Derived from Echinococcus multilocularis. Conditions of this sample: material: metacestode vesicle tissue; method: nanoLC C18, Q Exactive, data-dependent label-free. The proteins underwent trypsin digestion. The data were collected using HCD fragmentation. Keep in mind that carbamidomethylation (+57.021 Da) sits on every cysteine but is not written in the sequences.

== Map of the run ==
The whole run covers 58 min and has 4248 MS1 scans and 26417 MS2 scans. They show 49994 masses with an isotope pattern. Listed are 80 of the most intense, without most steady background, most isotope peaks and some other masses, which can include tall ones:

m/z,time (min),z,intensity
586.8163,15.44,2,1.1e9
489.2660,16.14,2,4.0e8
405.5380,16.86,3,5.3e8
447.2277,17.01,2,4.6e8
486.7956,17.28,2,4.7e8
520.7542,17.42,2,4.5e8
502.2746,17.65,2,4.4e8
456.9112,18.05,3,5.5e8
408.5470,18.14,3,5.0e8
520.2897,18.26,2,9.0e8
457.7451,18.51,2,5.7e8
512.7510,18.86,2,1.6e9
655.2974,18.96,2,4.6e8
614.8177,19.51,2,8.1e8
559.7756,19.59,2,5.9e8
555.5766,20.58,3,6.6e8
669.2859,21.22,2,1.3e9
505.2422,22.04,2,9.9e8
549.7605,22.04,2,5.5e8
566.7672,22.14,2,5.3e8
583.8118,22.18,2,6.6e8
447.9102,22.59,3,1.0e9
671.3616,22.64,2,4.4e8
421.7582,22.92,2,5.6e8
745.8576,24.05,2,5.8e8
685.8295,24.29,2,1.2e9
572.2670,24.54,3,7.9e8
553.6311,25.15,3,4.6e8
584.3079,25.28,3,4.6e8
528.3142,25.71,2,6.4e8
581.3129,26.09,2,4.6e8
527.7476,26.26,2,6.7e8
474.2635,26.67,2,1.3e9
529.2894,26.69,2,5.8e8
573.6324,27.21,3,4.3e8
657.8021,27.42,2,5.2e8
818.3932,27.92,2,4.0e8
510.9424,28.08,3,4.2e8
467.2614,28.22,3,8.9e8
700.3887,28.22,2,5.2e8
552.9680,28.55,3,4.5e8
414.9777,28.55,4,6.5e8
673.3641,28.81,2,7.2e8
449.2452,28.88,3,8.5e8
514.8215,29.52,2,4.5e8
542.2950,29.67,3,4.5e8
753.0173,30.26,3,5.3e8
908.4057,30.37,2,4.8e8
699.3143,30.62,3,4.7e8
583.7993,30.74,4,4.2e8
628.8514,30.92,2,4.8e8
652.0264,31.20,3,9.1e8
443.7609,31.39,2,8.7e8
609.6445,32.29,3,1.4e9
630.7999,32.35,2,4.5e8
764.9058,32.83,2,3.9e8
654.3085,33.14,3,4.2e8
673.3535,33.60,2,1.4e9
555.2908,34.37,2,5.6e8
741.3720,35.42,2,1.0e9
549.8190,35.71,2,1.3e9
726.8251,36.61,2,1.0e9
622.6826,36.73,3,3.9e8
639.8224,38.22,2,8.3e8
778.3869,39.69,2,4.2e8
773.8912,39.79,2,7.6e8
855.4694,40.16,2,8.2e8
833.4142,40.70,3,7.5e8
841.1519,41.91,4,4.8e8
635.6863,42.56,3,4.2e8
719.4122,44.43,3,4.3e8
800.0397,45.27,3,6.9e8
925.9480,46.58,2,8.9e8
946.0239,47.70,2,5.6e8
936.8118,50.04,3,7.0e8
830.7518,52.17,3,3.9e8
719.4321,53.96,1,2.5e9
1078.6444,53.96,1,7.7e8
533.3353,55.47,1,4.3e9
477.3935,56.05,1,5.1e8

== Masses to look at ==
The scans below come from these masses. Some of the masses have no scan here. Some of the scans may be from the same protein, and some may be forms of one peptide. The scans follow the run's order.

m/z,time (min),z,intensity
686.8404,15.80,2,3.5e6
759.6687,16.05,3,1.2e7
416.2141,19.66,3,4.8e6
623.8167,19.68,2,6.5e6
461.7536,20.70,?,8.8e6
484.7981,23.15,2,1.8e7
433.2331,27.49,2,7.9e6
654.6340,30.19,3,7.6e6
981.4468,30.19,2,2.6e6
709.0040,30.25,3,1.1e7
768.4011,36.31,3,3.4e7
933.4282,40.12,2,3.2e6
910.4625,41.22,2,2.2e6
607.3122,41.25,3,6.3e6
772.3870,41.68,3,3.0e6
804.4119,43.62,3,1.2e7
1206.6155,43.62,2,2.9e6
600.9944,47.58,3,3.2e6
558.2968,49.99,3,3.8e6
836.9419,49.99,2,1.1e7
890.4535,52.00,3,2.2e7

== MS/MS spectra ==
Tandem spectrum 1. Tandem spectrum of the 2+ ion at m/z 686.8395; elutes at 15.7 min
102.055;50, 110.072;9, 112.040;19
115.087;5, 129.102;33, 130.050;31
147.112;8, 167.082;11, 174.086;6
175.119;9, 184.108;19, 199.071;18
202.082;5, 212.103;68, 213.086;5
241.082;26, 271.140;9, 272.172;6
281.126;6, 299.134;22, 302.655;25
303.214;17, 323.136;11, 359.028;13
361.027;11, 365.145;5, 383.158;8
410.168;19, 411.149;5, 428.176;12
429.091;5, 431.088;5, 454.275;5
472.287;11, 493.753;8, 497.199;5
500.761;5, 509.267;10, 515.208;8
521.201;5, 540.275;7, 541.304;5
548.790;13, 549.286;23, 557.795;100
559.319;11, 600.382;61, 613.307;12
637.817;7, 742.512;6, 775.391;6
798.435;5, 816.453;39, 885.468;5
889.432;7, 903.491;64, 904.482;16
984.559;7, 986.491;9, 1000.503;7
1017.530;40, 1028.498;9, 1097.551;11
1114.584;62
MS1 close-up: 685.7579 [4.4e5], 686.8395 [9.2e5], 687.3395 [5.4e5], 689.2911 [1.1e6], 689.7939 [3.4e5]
Leading candidate: [+42.0106]-SEPNSESPTVRK
Conf.: 99%
Source protein: COP9 signalosome complex subunit 1 (EmuJ_000933300, A0A068YA22)
Annotation: 147.112 is y1, 303.214 is y2, 600.382 is y5, 816.453 is y7, 903.491 is y8, 1017.530 is y9, 509.267 is y9²⁺, 1114.584 is y10, 557.795 is y10²⁺, 130.050 is b1, 129.102 is y1-H2O, 1000.503 is y9-NH3, 500.761 is y9-NH3²⁺, 1097.551 is y10-NH3, 548.790 is y10-H2O²⁺, 549.286 is y10-NH3²⁺, 613.307 is y11-H2O²⁺, 241.082 is b2-H2O, 102.055 is a1, 174.086 is int. NS-CO, 184.108 is int. PN-CO, 202.082 is int. NS, 212.103 is int. PN, 281.126 is int. PNS-H2O, 299.134 is int. PNS, 428.176 is int. EPNS, 454.275 is int. PTVR, 515.208 is int. PNSES

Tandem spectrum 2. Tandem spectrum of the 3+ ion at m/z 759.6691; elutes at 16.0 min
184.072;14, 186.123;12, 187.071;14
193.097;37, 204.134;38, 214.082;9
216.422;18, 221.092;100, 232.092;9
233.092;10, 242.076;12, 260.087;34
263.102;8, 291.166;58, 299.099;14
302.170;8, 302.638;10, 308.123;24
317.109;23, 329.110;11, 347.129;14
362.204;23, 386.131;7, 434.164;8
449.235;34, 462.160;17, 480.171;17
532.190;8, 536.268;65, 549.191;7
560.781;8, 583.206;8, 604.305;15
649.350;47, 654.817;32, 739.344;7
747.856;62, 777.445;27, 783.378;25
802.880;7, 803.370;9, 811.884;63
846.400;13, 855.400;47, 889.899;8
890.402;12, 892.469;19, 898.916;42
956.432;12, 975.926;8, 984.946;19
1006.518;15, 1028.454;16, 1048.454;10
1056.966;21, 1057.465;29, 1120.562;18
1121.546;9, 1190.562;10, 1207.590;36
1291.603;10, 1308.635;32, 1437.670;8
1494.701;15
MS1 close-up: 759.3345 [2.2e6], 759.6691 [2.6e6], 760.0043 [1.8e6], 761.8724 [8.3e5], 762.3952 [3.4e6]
Leading candidate: YGSGDSSGAGETSNNDKLSSASGK via the M+1 peak
Conf.: 99%
Source protein: COP9 signalosome complex subunit 1 (EmuJ_000933300, A0A068YA22)
Annotation: 204.134 is y2, 291.166 is y3, 362.204 is y4, 449.235 is y5, 536.268 is y6, 649.350 is y7, 777.445 is y8, 892.469 is y9, 1006.518 is y10, 1120.562 is y11, 560.781 is y11²⁺, 1207.590 is y12, 604.305 is y12²⁺, 1308.635 is y13, 654.817 is y13²⁺, 1437.670 is y14, 1494.701 is y15, 747.856 is y15²⁺, 783.378 is y16²⁺, 811.884 is y17²⁺, 855.400 is y18²⁺, 898.916 is y19²⁺, 956.432 is y20²⁺, 984.946 is y21²⁺, 1028.454 is y22²⁺, 1056.966 is y23²⁺, 221.092 is b2, 308.123 is b3, 480.171 is b5, 186.123 is y2-H2O, 1190.562 is y12-NH3, 1291.603 is y13-NH3, 739.344 is y15-NH3²⁺, 802.880 is y17-H2O²⁺, 803.370 is y17-NH3²⁺, 846.400 is y18-H2O²⁺, 890.402 is y19-NH3²⁺, 975.926 is y21-H2O²⁺, 1048.454 is y23-NH3²⁺, 462.160 is b5-H2O, 549.191 is b6-H2O, 193.097 is a2, 187.071 is int. GE, 214.082 is int. SSG-H2O, 232.092 is int. SSG, 242.076 is int. SGD-H2O, 260.087 is int. SGD, 317.109 is int. GSGD, 1057.465 is y23²⁺+i

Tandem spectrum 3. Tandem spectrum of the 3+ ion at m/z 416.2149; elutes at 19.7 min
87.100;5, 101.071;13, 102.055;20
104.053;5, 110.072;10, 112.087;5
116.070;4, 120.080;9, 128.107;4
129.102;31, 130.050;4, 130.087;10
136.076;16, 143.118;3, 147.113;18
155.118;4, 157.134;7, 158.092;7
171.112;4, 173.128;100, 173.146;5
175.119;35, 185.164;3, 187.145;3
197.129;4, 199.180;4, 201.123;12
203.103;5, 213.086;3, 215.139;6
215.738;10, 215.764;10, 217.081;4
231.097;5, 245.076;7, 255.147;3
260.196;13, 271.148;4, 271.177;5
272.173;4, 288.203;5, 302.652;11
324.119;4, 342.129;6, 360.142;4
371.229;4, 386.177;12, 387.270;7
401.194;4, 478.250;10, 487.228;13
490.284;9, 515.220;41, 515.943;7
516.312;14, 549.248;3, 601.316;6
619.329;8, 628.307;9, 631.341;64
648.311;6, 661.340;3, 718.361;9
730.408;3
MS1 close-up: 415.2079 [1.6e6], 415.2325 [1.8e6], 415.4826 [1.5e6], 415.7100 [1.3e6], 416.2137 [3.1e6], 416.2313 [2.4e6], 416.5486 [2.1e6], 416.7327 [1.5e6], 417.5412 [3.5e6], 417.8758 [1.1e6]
Leading candidate: NRDELETELK
Conf.: 99%
Source protein: COP9 signalosome complex subunit 1 (EmuJ_000933300, A0A068YA22)
Annotation: 147.113 is y1, 260.196 is y2, 490.284 is y4, 619.329 is y5, 271.148 is b2, 386.177 is b3, 515.220 is b4, 628.307 is b5, 129.102 is y1-H2O, 130.087 is y1-NH3, 371.229 is y3-H2O, 601.316 is y5-H2O, 487.228 is a4, 102.055 is immonium E, 112.087 is immonium R-NH3
Likely co-fragmented peptide: TVDEVLR, 2+, precursor 416.23. Ions: 175.119 is y1, 201.123 is b2, 288.203 is y2, 387.270 is y3, 516.312 is y4, 631.341 is y5, 730.408 is y6

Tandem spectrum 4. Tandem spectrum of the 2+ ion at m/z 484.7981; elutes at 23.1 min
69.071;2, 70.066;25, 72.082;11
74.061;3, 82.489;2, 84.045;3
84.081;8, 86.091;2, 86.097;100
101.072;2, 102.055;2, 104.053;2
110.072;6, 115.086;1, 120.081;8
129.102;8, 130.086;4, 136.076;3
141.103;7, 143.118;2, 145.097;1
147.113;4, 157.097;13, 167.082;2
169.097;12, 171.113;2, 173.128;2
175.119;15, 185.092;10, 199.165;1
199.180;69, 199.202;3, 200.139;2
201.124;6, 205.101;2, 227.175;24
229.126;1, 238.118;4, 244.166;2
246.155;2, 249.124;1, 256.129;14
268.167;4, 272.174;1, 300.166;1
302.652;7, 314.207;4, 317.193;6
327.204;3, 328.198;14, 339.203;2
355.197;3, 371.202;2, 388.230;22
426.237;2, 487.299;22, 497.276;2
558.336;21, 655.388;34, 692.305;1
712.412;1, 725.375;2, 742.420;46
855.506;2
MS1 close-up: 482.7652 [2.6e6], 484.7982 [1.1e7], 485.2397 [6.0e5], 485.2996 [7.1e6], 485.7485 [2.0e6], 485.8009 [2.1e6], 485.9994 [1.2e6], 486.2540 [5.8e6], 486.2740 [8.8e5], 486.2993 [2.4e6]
Leading candidate: LISPAVAAAR
Conf.: 99%
Source protein: COP9 signalosome complex subunit 1 (EmuJ_000933300, A0A068YA22)
Annotation: 175.119 is y1, 246.155 is y2, 317.193 is y3, 388.230 is y4, 487.299 is y5, 558.336 is y6, 655.388 is y7, 328.198 is y7²⁺, 742.420 is y8, 855.506 is y9, 227.175 is b2, 314.207 is b3, 300.166 is y3-NH3, 371.202 is y4-NH3, 199.180 is a2, 141.103 is int. PA-CO, 143.118 is int. AV-CO, 157.097 is int. SP-CO, 167.082 is int. SP-H2O, 169.097 is int. PA, 171.113 is int. AV, 173.128 is int. IS-CO, 185.092 is int. SP, 201.124 is int. IS, 238.118 is int. SPA-H2O, 256.129 is int. SPA, 268.167 is int. PAV, 339.203 is int. PAVA, 355.197 is int. SPAV, 70.066 is immonium P, 72.082 is immonium V, 86.097 is immonium L/I

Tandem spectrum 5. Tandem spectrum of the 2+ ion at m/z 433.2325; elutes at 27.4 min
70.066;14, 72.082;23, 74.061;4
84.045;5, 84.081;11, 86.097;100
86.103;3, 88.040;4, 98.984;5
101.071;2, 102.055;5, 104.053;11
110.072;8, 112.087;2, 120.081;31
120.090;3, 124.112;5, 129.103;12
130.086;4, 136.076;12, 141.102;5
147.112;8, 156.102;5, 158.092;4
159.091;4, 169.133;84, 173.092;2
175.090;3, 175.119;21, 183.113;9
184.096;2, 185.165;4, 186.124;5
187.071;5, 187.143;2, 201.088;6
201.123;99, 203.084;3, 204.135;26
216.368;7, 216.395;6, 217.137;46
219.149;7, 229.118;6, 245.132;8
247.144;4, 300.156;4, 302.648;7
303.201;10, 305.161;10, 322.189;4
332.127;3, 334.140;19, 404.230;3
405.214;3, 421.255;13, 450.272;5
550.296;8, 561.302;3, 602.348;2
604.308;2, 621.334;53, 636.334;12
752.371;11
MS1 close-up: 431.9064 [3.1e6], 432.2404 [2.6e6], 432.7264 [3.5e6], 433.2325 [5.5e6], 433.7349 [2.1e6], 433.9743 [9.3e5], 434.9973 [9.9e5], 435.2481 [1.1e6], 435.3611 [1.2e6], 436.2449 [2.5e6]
Leading candidate: LMAEVFR
Conf.: 99%
Source protein: COP9 signalosome complex subunit 1 (EmuJ_000933300, A0A068YA22)
Annotation: 175.119 is y1, 322.189 is y2, 421.255 is y3, 550.296 is y4, 621.334 is y5, 752.371 is y6, 245.132 is b2, 158.092 is y1-NH3, 305.161 is y2-NH3, 404.230 is y3-NH3, 604.308 is y5-NH3, 217.137 is a2, 173.092 is int. AE-CO, 175.090 is int. MA-CO, 201.088 is int. AE, 201.123 is int. EV-CO, 203.084 is int. MA, 219.149 is int. VF-CO, 229.118 is int. EV, 247.144 is int. VF, 300.156 is int. AEV, 332.127 is int. MAE, 72.082 is immonium V, 84.045 is immonium E-H2O, 86.097 is immonium L/I, 102.055 is immonium E, 104.053 is immonium M, 112.087 is immonium R-NH3, 120.081 is immonium F

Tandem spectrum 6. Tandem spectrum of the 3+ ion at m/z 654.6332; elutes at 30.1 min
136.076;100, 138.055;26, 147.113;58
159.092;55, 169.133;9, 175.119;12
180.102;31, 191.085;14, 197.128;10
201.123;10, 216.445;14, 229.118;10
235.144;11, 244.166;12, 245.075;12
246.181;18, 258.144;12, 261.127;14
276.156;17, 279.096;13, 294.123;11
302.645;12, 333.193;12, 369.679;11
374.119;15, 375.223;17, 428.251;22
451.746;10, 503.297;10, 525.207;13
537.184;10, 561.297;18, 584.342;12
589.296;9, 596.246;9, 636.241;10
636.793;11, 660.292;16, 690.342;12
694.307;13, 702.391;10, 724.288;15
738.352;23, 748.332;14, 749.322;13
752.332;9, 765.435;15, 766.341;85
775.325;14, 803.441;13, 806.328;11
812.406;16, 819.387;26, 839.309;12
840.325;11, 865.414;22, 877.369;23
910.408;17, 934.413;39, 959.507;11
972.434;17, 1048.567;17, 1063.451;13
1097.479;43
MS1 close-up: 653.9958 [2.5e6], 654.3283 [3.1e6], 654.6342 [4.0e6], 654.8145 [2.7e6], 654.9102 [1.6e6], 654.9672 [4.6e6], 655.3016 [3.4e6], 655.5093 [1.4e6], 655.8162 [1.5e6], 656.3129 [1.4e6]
Leading candidate: SGHNEAGLVYDEEWVEK
Conf.: 99%
Source protein: COP9 signalosome complex subunit 1 (EmuJ_000933300, A0A068YA22)
Annotation: 147.113 is y1, 276.156 is y2, 375.223 is y3, 561.297 is y4, 690.342 is y5, 819.387 is y6, 934.413 is y7, 1097.479 is y8, 525.207 is b5, 596.246 is b6, 766.341 is b8, 865.414 is b9, 258.144 is y2-H2O, 636.241 is b7-NH3, 748.332 is b8-H2O, 749.322 is b8-NH3, 738.352 is a8, 201.123 is int. VE-CO, 229.118 is int. VE, 245.075 is int. DE, 279.096 is int. YD, 374.119 is int. DEE, 537.184 is int. YDEE, 136.076 is immonium Y, 159.092 is immonium W

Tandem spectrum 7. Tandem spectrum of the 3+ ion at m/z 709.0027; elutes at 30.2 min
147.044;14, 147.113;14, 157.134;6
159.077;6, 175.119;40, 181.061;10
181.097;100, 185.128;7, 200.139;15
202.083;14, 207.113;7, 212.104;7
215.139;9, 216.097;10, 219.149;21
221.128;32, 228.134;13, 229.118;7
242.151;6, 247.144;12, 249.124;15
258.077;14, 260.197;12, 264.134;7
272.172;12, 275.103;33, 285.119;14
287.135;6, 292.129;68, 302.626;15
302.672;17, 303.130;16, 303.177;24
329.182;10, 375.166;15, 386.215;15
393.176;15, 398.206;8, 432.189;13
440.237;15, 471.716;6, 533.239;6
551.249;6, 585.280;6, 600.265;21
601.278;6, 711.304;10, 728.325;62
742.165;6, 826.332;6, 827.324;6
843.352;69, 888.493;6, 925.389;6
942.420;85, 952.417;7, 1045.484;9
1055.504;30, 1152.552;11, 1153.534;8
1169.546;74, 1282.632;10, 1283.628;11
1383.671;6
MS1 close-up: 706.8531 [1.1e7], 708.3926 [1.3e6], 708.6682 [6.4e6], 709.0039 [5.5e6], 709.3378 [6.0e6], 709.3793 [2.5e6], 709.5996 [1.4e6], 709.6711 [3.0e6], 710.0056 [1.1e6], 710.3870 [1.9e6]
Leading candidate: YQTFSNTINIVDQCHQR via the M+1 peak
Conf.: 98%
Source protein: COP9 signalosome complex subunit 1 (EmuJ_000933300, A0A068YA22)
Annotation: 175.119 is y1, 303.177 is y2, 440.237 is y3, 600.265 is y4, 728.325 is y5, 843.352 is y6, 942.420 is y7, 471.716 is y7²⁺, 1055.504 is y8, 1169.546 is y9, 585.280 is y9²⁺, 1282.632 is y10, 1383.671 is y11, 292.129 is b2, 393.176 is b3, 711.304 is y5-NH3, 826.332 is y6-NH3, 925.389 is y7-NH3, 275.103 is b2-NH3, 375.166 is b3-H2O, 264.134 is a2, 200.139 is int. IN-CO, 202.083 is int. SN, 215.139 is int. TI, 216.097 is int. NT, 221.128 is int. TF-CO, 228.134 is int. IN, 249.124 is int. TF, 285.119 is int. SNT-H2O, 303.130 is int. SNT, 329.182 is int. NTI, 1283.628 is y10+i

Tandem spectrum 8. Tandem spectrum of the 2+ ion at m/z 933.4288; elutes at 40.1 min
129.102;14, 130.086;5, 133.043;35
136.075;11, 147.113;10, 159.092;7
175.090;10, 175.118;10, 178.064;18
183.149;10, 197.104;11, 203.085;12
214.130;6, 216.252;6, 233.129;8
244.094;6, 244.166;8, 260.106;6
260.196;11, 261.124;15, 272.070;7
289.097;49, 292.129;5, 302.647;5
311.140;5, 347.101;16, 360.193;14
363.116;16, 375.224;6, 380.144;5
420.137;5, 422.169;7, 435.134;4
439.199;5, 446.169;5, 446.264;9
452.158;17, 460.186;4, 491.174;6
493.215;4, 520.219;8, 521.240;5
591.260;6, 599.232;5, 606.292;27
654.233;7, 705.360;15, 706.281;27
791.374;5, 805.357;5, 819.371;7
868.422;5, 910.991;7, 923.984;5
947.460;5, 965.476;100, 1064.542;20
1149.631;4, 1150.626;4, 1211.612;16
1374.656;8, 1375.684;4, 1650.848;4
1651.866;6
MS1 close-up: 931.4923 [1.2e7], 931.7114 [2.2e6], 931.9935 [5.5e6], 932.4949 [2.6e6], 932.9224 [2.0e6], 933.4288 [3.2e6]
Leading candidate: AMCQYFVPYVCADLK via the M+1 peak
Conf.: 99%
Source protein: COP9 signalosome complex subunit 1 (EmuJ_000933300, A0A068YA22)
Annotation: 147.113 is y1, 260.196 is y2, 375.224 is y3, 446.264 is y4, 606.292 is y5, 705.360 is y6, 868.422 is y7, 965.476 is y8, 1064.542 is y9, 1211.612 is y10, 203.085 is b2, 363.116 is b3, 491.174 is b4, 654.233 is b5, 129.102 is y1-H2O, 130.086 is y1-NH3, 947.460 is y8-H2O, 175.090 is a2, 233.129 is int. PY-CO, 260.106 is int. VC, 261.124 is int. PY, 289.097 is int. CQ, 292.129 is int. QY, 311.140 is int. YF, 347.101 is int. CAD, 360.193 is int. VPY, 420.137 is int. MCQ, 439.199 is int. QYF, 446.169 is int. VCAD, 452.158 is int. CQY, 460.186 is int. CADL, 520.219 is int. PYVC, 591.260 is int. PYVCA, 599.232 is int. CQYF, 706.281 is int. PYVCAD, 133.043 is immonium C(cam), 136.075 is immonium Y

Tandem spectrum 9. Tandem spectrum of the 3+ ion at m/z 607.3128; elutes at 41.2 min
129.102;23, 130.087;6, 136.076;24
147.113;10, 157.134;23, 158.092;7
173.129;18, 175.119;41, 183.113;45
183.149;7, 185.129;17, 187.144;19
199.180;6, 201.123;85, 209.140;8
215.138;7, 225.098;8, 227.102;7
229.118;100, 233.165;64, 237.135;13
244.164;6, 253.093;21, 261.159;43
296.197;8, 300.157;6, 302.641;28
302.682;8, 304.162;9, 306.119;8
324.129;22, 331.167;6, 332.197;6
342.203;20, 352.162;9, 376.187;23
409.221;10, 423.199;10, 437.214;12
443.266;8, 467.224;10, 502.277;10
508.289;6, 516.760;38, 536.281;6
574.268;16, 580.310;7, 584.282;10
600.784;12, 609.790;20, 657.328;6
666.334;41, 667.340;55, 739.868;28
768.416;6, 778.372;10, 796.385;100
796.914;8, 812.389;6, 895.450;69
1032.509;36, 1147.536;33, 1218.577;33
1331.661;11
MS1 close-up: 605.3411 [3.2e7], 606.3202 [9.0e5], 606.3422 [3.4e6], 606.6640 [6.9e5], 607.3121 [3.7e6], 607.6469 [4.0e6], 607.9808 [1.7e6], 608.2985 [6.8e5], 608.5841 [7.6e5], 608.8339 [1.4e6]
Leading candidate: LDLFLADHVESLYER
Conf.: 99%
Source protein: COP9 signalosome complex subunit 1 (EmuJ_000933300, A0A068YA22)
Annotation: 175.119 is y1, 304.162 is y2, 467.224 is y3, 580.310 is y4, 667.340 is y5, 796.385 is y6, 895.450 is y7, 1032.509 is y8, 516.760 is y8²⁺, 1147.536 is y9, 574.268 is y9²⁺, 1218.577 is y10, 609.790 is y10²⁺, 1331.661 is y11, 666.334 is y11²⁺, 739.868 is y12²⁺, 229.118 is b2, 342.203 is b3, 158.092 is y1-NH3, 778.372 is y6-H2O, 600.784 is y10-H2O²⁺, 657.328 is y11-H2O²⁺, 201.123 is a2, 157.134 is int. LA-CO, 185.129 is int. LA, 209.140 is int. HV-CO, 225.098 is int. DH-CO, 233.165 is int. LF-CO, 237.135 is int. HV, 253.093 is int. DH, 261.159 is int. LF, 300.157 is int. LAD, 324.129 is int. ADH, 332.197 is int. FLA, 352.162 is int. DHV, 376.187 is int. DLF, 423.199 is int. ADHV, 437.214 is int. LADH, 136.076 is immonium Y

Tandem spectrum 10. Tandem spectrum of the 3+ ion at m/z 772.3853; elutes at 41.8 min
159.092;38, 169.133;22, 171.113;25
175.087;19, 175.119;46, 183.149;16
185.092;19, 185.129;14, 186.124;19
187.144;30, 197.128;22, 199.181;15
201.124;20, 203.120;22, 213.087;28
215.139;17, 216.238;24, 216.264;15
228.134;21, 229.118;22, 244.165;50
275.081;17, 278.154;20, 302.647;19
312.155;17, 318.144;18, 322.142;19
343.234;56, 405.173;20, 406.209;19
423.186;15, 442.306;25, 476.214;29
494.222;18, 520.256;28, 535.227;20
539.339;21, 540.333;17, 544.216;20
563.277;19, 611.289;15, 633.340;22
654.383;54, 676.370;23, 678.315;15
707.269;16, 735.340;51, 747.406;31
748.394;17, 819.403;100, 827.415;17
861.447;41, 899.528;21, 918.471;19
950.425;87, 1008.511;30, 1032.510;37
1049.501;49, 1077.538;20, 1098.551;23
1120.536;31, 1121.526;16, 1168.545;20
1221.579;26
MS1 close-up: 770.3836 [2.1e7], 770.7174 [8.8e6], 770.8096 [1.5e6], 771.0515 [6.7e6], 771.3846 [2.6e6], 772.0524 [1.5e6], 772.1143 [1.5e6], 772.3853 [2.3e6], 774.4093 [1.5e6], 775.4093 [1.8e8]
Leading candidate: KGYVDLANFCLNVGELNGAMK via the M+2 peak
Conf.: 99%
Source protein: COP9 signalosome complex subunit 1 (EmuJ_000933300, A0A068YA22)
Annotation: 278.154 is y2, 406.209 is y4, 520.256 is y5, 633.340 is y6, 819.403 is y8, 918.471 is y9, 1032.510 is y10, 186.124 is b2, 563.277 is b5, 676.370 is b6, 747.406 is b7, 861.447 is b8, 1008.511 is b9, 1168.545 is b10

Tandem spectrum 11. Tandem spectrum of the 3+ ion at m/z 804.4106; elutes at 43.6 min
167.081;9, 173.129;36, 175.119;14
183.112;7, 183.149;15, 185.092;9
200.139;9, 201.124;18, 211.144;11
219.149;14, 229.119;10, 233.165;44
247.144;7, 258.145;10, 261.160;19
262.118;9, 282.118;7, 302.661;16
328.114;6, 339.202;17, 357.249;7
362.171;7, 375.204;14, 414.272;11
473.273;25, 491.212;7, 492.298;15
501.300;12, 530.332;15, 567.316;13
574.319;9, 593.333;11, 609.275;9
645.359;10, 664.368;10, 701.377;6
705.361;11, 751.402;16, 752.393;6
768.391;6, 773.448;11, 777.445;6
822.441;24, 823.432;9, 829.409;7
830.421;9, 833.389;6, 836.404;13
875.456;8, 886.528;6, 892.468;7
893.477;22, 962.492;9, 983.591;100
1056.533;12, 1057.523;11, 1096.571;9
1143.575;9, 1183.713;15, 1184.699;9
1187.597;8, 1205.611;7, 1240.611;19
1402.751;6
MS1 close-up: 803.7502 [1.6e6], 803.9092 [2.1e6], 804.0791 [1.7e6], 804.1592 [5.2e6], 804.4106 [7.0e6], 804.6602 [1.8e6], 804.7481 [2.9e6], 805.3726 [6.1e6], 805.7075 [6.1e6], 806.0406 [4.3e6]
Leading candidate: FVDEPLQIDLPSYAASYSGPIK via the M+1 peak
Conf.: 99%
Source protein: COP9 signalosome complex subunit 1 (EmuJ_000933300, A0A068YA22)
Annotation: 357.249 is y3, 414.272 is y4, 501.300 is y5, 664.368 is y6, 751.402 is y7, 822.441 is y8, 893.477 is y9, 1056.533 is y10, 1143.575 is y11, 1240.611 is y12, 247.144 is b2, 362.171 is b3, 491.212 is b4, 829.409 is b7, 1057.523 is b9, 875.456 is y9-H2O, 219.149 is a2, 1205.611 is precursor²⁺, 339.202 is int. PLQ, 567.316 is int. PLQID

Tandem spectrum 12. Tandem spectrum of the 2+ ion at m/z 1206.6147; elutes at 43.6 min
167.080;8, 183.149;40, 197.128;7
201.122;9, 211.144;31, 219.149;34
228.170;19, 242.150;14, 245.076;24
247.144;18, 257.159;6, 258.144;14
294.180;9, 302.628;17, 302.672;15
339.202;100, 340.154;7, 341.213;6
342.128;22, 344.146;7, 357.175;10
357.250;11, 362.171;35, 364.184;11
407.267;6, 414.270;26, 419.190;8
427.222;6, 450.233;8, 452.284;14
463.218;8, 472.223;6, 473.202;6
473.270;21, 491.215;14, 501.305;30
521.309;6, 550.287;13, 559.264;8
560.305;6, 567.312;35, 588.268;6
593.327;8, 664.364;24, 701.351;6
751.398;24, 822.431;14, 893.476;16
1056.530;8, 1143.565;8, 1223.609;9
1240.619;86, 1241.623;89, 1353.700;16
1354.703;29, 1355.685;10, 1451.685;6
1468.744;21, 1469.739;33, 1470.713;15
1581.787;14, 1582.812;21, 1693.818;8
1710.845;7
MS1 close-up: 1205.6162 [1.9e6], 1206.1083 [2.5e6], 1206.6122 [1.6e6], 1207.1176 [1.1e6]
Leading candidate: FVDEPLQIDLPSYAASYSGPIK via the M+2 peak
Conf.: 95%
Source protein: COP9 signalosome complex subunit 1 (EmuJ_000933300, A0A068YA22)
Annotation: 357.250 is y3, 414.270 is y4, 501.305 is y5, 664.364 is y6, 751.398 is y7, 822.431 is y8, 893.476 is y9, 1056.530 is y10, 1143.565 is y11, 1240.619 is y12, 1353.700 is y13, 1468.744 is y14, 1581.787 is y15, 247.144 is b2, 362.171 is b3, 491.215 is b4, 588.268 is b5, 701.351 is b6, 1354.703 is b12, 1223.609 is y12-NH3, 1451.685 is y14-NH3, 473.202 is b4-H2O, 219.149 is a2, 463.218 is a4, 339.202 is int. PLQ, 342.128 is int. DEP, 344.146 is int. VDE, 357.175 is int. QID, 419.190 is int. PSYA, 452.284 is int. PLQI, 567.312 is int. PLQID, 1241.623 is y12+i, 1469.739 is y14+i

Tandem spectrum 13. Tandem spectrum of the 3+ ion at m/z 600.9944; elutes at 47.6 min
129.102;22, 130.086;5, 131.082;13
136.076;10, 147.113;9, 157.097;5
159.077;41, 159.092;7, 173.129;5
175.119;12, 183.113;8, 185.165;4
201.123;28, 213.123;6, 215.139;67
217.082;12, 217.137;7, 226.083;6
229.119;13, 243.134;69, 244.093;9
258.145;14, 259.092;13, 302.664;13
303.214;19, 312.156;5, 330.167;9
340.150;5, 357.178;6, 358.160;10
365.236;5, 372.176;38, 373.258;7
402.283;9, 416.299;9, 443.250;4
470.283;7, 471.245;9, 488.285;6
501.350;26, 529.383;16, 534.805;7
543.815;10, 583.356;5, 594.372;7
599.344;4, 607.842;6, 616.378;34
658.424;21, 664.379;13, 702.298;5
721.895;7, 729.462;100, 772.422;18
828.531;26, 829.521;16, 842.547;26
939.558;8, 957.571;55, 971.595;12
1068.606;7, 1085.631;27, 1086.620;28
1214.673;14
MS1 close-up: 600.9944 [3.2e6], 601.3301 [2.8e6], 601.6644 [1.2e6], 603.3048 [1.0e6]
Leading candidate: TGVTDLENELAELIRK
Conf.: 99%
Source protein: COP9 signalosome complex subunit 1 (EmuJ_000933300, A0A068YA22)
Annotation: 147.113 is y1, 303.214 is y2, 416.299 is y3, 529.383 is y4, 658.424 is y5, 729.462 is y6, 365.236 is y6²⁺, 842.547 is y7, 971.595 is y8, 1085.631 is y9, 1214.673 is y10, 607.842 is y10²⁺, 664.379 is y11²⁺, 721.895 is y12²⁺, 772.422 is y13²⁺, 159.077 is b2, 258.145 is b3, 129.102 is y1-H2O, 130.086 is y1-NH3, 1068.606 is y9-NH3, 534.805 is y9-NH3²⁺, 131.082 is a2, 312.156 is int. TDL-H2O, 330.167 is int. TDL, 340.150 is int. DLE-H2O, 357.178 is int. LEN, 358.160 is int. DLE

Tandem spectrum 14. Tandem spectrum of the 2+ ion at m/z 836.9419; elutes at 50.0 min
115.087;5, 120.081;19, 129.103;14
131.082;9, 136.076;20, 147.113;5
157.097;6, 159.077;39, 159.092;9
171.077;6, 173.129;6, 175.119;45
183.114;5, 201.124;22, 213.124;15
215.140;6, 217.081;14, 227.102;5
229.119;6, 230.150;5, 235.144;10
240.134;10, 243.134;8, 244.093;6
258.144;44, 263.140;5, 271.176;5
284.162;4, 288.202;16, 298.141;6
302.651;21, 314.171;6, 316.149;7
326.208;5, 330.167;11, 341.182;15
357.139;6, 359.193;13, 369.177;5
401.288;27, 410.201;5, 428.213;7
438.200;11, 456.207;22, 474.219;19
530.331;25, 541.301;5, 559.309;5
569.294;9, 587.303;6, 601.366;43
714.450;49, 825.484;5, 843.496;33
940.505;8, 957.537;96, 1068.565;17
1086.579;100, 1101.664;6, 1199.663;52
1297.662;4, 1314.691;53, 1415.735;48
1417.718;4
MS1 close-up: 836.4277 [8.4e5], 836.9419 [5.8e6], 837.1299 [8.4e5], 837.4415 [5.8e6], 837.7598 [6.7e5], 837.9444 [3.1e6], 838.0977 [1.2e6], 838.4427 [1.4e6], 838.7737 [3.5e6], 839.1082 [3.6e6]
Against scan 13, the neutral mass is about 128.09 Da lighter. The peaks in common include that scan's b2 and b3. Moved by the same mass: scan 13's y2 to 175.119 (y1 here), y3 to 288.202 (y2 here), y4 to 401.288 (y3 here), y5 to 530.331 (y4 here), y6 to 601.366 (y5 here).
Leading candidate: TGVTDLENELAELIR
Conf.: 99%
Source protein: COP9 signalosome complex subunit 1 (EmuJ_000933300, A0A068YA22)
Annotation: 175.119 is y1, 288.202 is y2, 401.288 is y3, 530.331 is y4, 601.366 is y5, 714.450 is y6, 843.496 is y7, 957.537 is y8, 1086.579 is y9, 1199.663 is y10, 1314.691 is y11, 1415.735 is y12, 159.077 is b2, 258.144 is b3, 359.193 is b4, 474.219 is b5, 587.303 is b6, 271.176 is y2-NH3, 825.484 is y7-H2O, 940.505 is y8-NH3, 1068.565 is y9-H2O, 1297.662 is y11-NH3, 240.134 is b3-H2O, 341.182 is b4-H2O, 456.207 is b5-H2O, 569.294 is b6-H2O, 131.082 is a2, 230.150 is a3, 559.309 is a6, 129.103 is int. GV-CO, 157.097 is int. GV, 173.129 is int. VT-CO, 183.114 is int. VT-H2O, 201.124 is int. VT, 215.140 is int. LE-CO, 217.081 is int. TD, 229.119 is int. DL, 243.134 is int. LE, 244.093 is int. EN, 298.141 is int. VTD-H2O, 314.171 is int. ELA, 316.149 is int. VTD, 330.167 is int. TDL, 428.213 is int. NELA

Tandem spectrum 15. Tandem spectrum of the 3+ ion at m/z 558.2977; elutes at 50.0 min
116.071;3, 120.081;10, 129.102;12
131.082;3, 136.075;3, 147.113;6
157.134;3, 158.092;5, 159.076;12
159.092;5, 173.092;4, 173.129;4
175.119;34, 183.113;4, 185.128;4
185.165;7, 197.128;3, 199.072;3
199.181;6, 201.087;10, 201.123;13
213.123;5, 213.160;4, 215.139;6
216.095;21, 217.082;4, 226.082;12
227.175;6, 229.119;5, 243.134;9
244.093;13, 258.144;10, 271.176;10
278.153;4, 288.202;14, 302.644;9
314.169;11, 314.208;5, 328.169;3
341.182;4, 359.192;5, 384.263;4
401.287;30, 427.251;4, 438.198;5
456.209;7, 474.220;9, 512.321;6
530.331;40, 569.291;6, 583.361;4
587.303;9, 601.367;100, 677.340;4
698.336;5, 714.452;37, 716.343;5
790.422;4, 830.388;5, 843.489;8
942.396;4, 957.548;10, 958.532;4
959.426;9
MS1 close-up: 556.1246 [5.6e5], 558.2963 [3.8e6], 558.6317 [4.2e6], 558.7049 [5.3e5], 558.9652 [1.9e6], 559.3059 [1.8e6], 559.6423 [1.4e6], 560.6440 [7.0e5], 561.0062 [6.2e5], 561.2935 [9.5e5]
Same neutral mass as scan 14, in a different charge state and at about the same time. Shared peaks include scan 14's y1, y2, y3, y4, y5, y6, y7 and y8.
Leading candidate: TGVTDLENELAELIR
Conf.: 99%
Source protein: COP9 signalosome complex subunit 1 (EmuJ_000933300, A0A068YA22)
Annotation: 175.119 is y1, 288.202 is y2, 401.287 is y3, 530.331 is y4, 601.367 is y5, 714.452 is y6, 843.489 is y7, 957.548 is y8, 159.076 is b2, 258.144 is b3, 359.192 is b4, 474.220 is b5, 587.303 is b6, 716.343 is b7, 830.388 is b8, 959.426 is b9, 158.092 is y1-NH3, 271.176 is y2-NH3, 384.263 is y3-NH3, 512.321 is y4-H2O, 583.361 is y5-H2O, 341.182 is b4-H2O, 456.209 is b5-H2O, 569.291 is b6-H2O, 698.336 is b7-H2O, 942.396 is b9-NH3, 131.082 is a2, 157.134 is int. LA-CO, 173.092 is int. AE-CO, 173.129 is int. VT-CO, 183.113 is int. VT-H2O, 185.128 is int. LA, 199.072 is int. TD-H2O, 199.181 is int. LI-CO, 201.087 is int. AE, 201.123 is int. VT, 215.139 is int. LE-CO, 217.082 is int. TD, 226.082 is int. EN-H2O, 227.175 is int. LI, 229.119 is int. DL, 243.134 is int. LE, 244.093 is int. EN, 314.169 is int. ELA

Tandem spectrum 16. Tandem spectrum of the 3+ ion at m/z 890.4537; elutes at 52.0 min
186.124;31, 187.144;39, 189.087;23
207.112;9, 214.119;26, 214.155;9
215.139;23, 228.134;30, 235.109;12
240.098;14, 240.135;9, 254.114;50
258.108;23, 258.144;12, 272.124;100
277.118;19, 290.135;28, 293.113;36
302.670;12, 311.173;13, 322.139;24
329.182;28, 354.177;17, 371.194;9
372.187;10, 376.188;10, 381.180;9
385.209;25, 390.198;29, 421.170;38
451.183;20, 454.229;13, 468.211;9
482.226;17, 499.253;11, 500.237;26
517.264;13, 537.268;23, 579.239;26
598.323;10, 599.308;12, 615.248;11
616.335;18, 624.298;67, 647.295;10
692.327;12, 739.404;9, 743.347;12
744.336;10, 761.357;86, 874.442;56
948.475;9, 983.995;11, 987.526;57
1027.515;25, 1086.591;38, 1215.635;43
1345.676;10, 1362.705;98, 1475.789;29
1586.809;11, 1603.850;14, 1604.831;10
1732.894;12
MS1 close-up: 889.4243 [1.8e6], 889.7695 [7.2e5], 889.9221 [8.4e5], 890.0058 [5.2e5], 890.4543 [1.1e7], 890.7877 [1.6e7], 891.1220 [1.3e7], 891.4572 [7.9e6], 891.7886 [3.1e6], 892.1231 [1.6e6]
Leading candidate: TSTLNVSAYEQIFEVLLHSFNEK
Conf.: 99%
Source protein: COP9 signalosome complex subunit 1 (EmuJ_000933300, A0A068YA22)
Annotation: 390.198 is y3, 537.268 is y4, 624.298 is y5, 761.357 is y6, 381.180 is y6²⁺, 874.442 is y7, 987.526 is y8, 1086.591 is y9, 1215.635 is y10, 1362.705 is y11, 1475.789 is y12, 1603.850 is y13, 1732.894 is y14, 948.475 is y15²⁺, 983.995 is y16²⁺, 1027.515 is y17²⁺, 189.087 is b2, 290.135 is b3, 517.264 is b5, 616.335 is b6, 258.144 is y2-H2O, 372.187 is y3-H2O, 743.347 is y6-H2O, 744.336 is y6-NH3, 1345.676 is y11-NH3, 1586.809 is y13-NH3, 272.124 is b3-H2O, 385.209 is b4-H2O, 499.253 is b5-H2O, 500.237 is b5-NH3, 598.323 is b6-H2O, 599.308 is b6-NH3, 186.124 is int. NV-CO, 187.144 is int. TL-CO, 207.112 is int. AY-CO, 214.119 is int. NV, 215.139 is int. TL, 228.134 is int. LN, 235.109 is int. AY, 240.098 is int. EQ-H2O, 258.108 is int. EQ, 277.118 is int. FE, 293.113 is int. YE, 311.173 is int. TLN-H2O, 322.139 is int. SAY, 329.182 is int. TLN, 371.194 is int. EQI, 376.188 is int. FEV, 421.170 is int. YEQ, 451.183 is int. SAYE

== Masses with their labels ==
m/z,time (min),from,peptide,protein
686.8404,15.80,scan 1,[+42.0106]-SEPNSESPTVRK,COP9 signalosome complex subunit 1 (A0A068YA22)
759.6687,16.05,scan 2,YGSGDSSGAGETSNNDKLSSASGK via the M+1 peak,COP9 signalosome complex subunit 1 (A0A068YA22)
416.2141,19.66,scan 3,NRDELETELK,COP9 signalosome complex subunit 1 (A0A068YA22)
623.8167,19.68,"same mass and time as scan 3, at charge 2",NRDELETELK,COP9 signalosome complex subunit 1 (A0A068YA22)
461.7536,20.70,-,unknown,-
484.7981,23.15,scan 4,LISPAVAAAR,COP9 signalosome complex subunit 1 (A0A068YA22)
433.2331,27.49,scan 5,LMAEVFR,COP9 signalosome complex subunit 1 (A0A068YA22)
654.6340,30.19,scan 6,SGHNEAGLVYDEEWVEK,COP9 signalosome complex subunit 1 (A0A068YA22)
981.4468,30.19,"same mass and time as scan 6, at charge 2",SGHNEAGLVYDEEWVEK,COP9 signalosome complex subunit 1 (A0A068YA22)
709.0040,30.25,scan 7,YQTFSNTINIVDQCHQR via the M+1 peak,COP9 signalosome complex subunit 1 (A0A068YA22)
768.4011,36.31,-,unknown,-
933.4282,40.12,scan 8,AMCQYFVPYVCADLK via the M+1 peak,COP9 signalosome complex subunit 1 (A0A068YA22)
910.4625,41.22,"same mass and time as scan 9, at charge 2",LDLFLADHVESLYER,COP9 signalosome complex subunit 1 (A0A068YA22)
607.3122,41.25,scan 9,LDLFLADHVESLYER,COP9 signalosome complex subunit 1 (A0A068YA22)
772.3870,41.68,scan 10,KGYVDLANFCLNVGELNGAMK via the M+2 peak,COP9 signalosome complex subunit 1 (A0A068YA22)
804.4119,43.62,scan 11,FVDEPLQIDLPSYAASYSGPIK via the M+1 peak,COP9 signalosome complex subunit 1 (A0A068YA22)
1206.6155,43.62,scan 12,FVDEPLQIDLPSYAASYSGPIK via the M+2 peak,COP9 signalosome complex subunit 1 (A0A068YA22)
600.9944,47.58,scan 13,TGVTDLENELAELIRK,COP9 signalosome complex subunit 1 (A0A068YA22)
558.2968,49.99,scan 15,TGVTDLENELAELIR,COP9 signalosome complex subunit 1 (A0A068YA22)
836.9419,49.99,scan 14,TGVTDLENELAELIR,COP9 signalosome complex subunit 1 (A0A068YA22)
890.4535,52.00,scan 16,TSTLNVSAYEQIFEVLLHSFNEK,COP9 signalosome complex subunit 1 (A0A068YA22)

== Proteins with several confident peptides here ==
- Scans 1, 2, 3, 4, 5, 6, 7, 8, 9, 10, 11, 12, 13, 14, 15 and 16: 14 peptides of COP9 signalosome complex subunit 1 (EmuJ_000933300, A0A068YA22). These scans cover residues 2-13, 21-42, 70-116, 120-136, 144-153, 166-186, 248-257, 370-384, 389-426 and 449-465 of its 485 residues.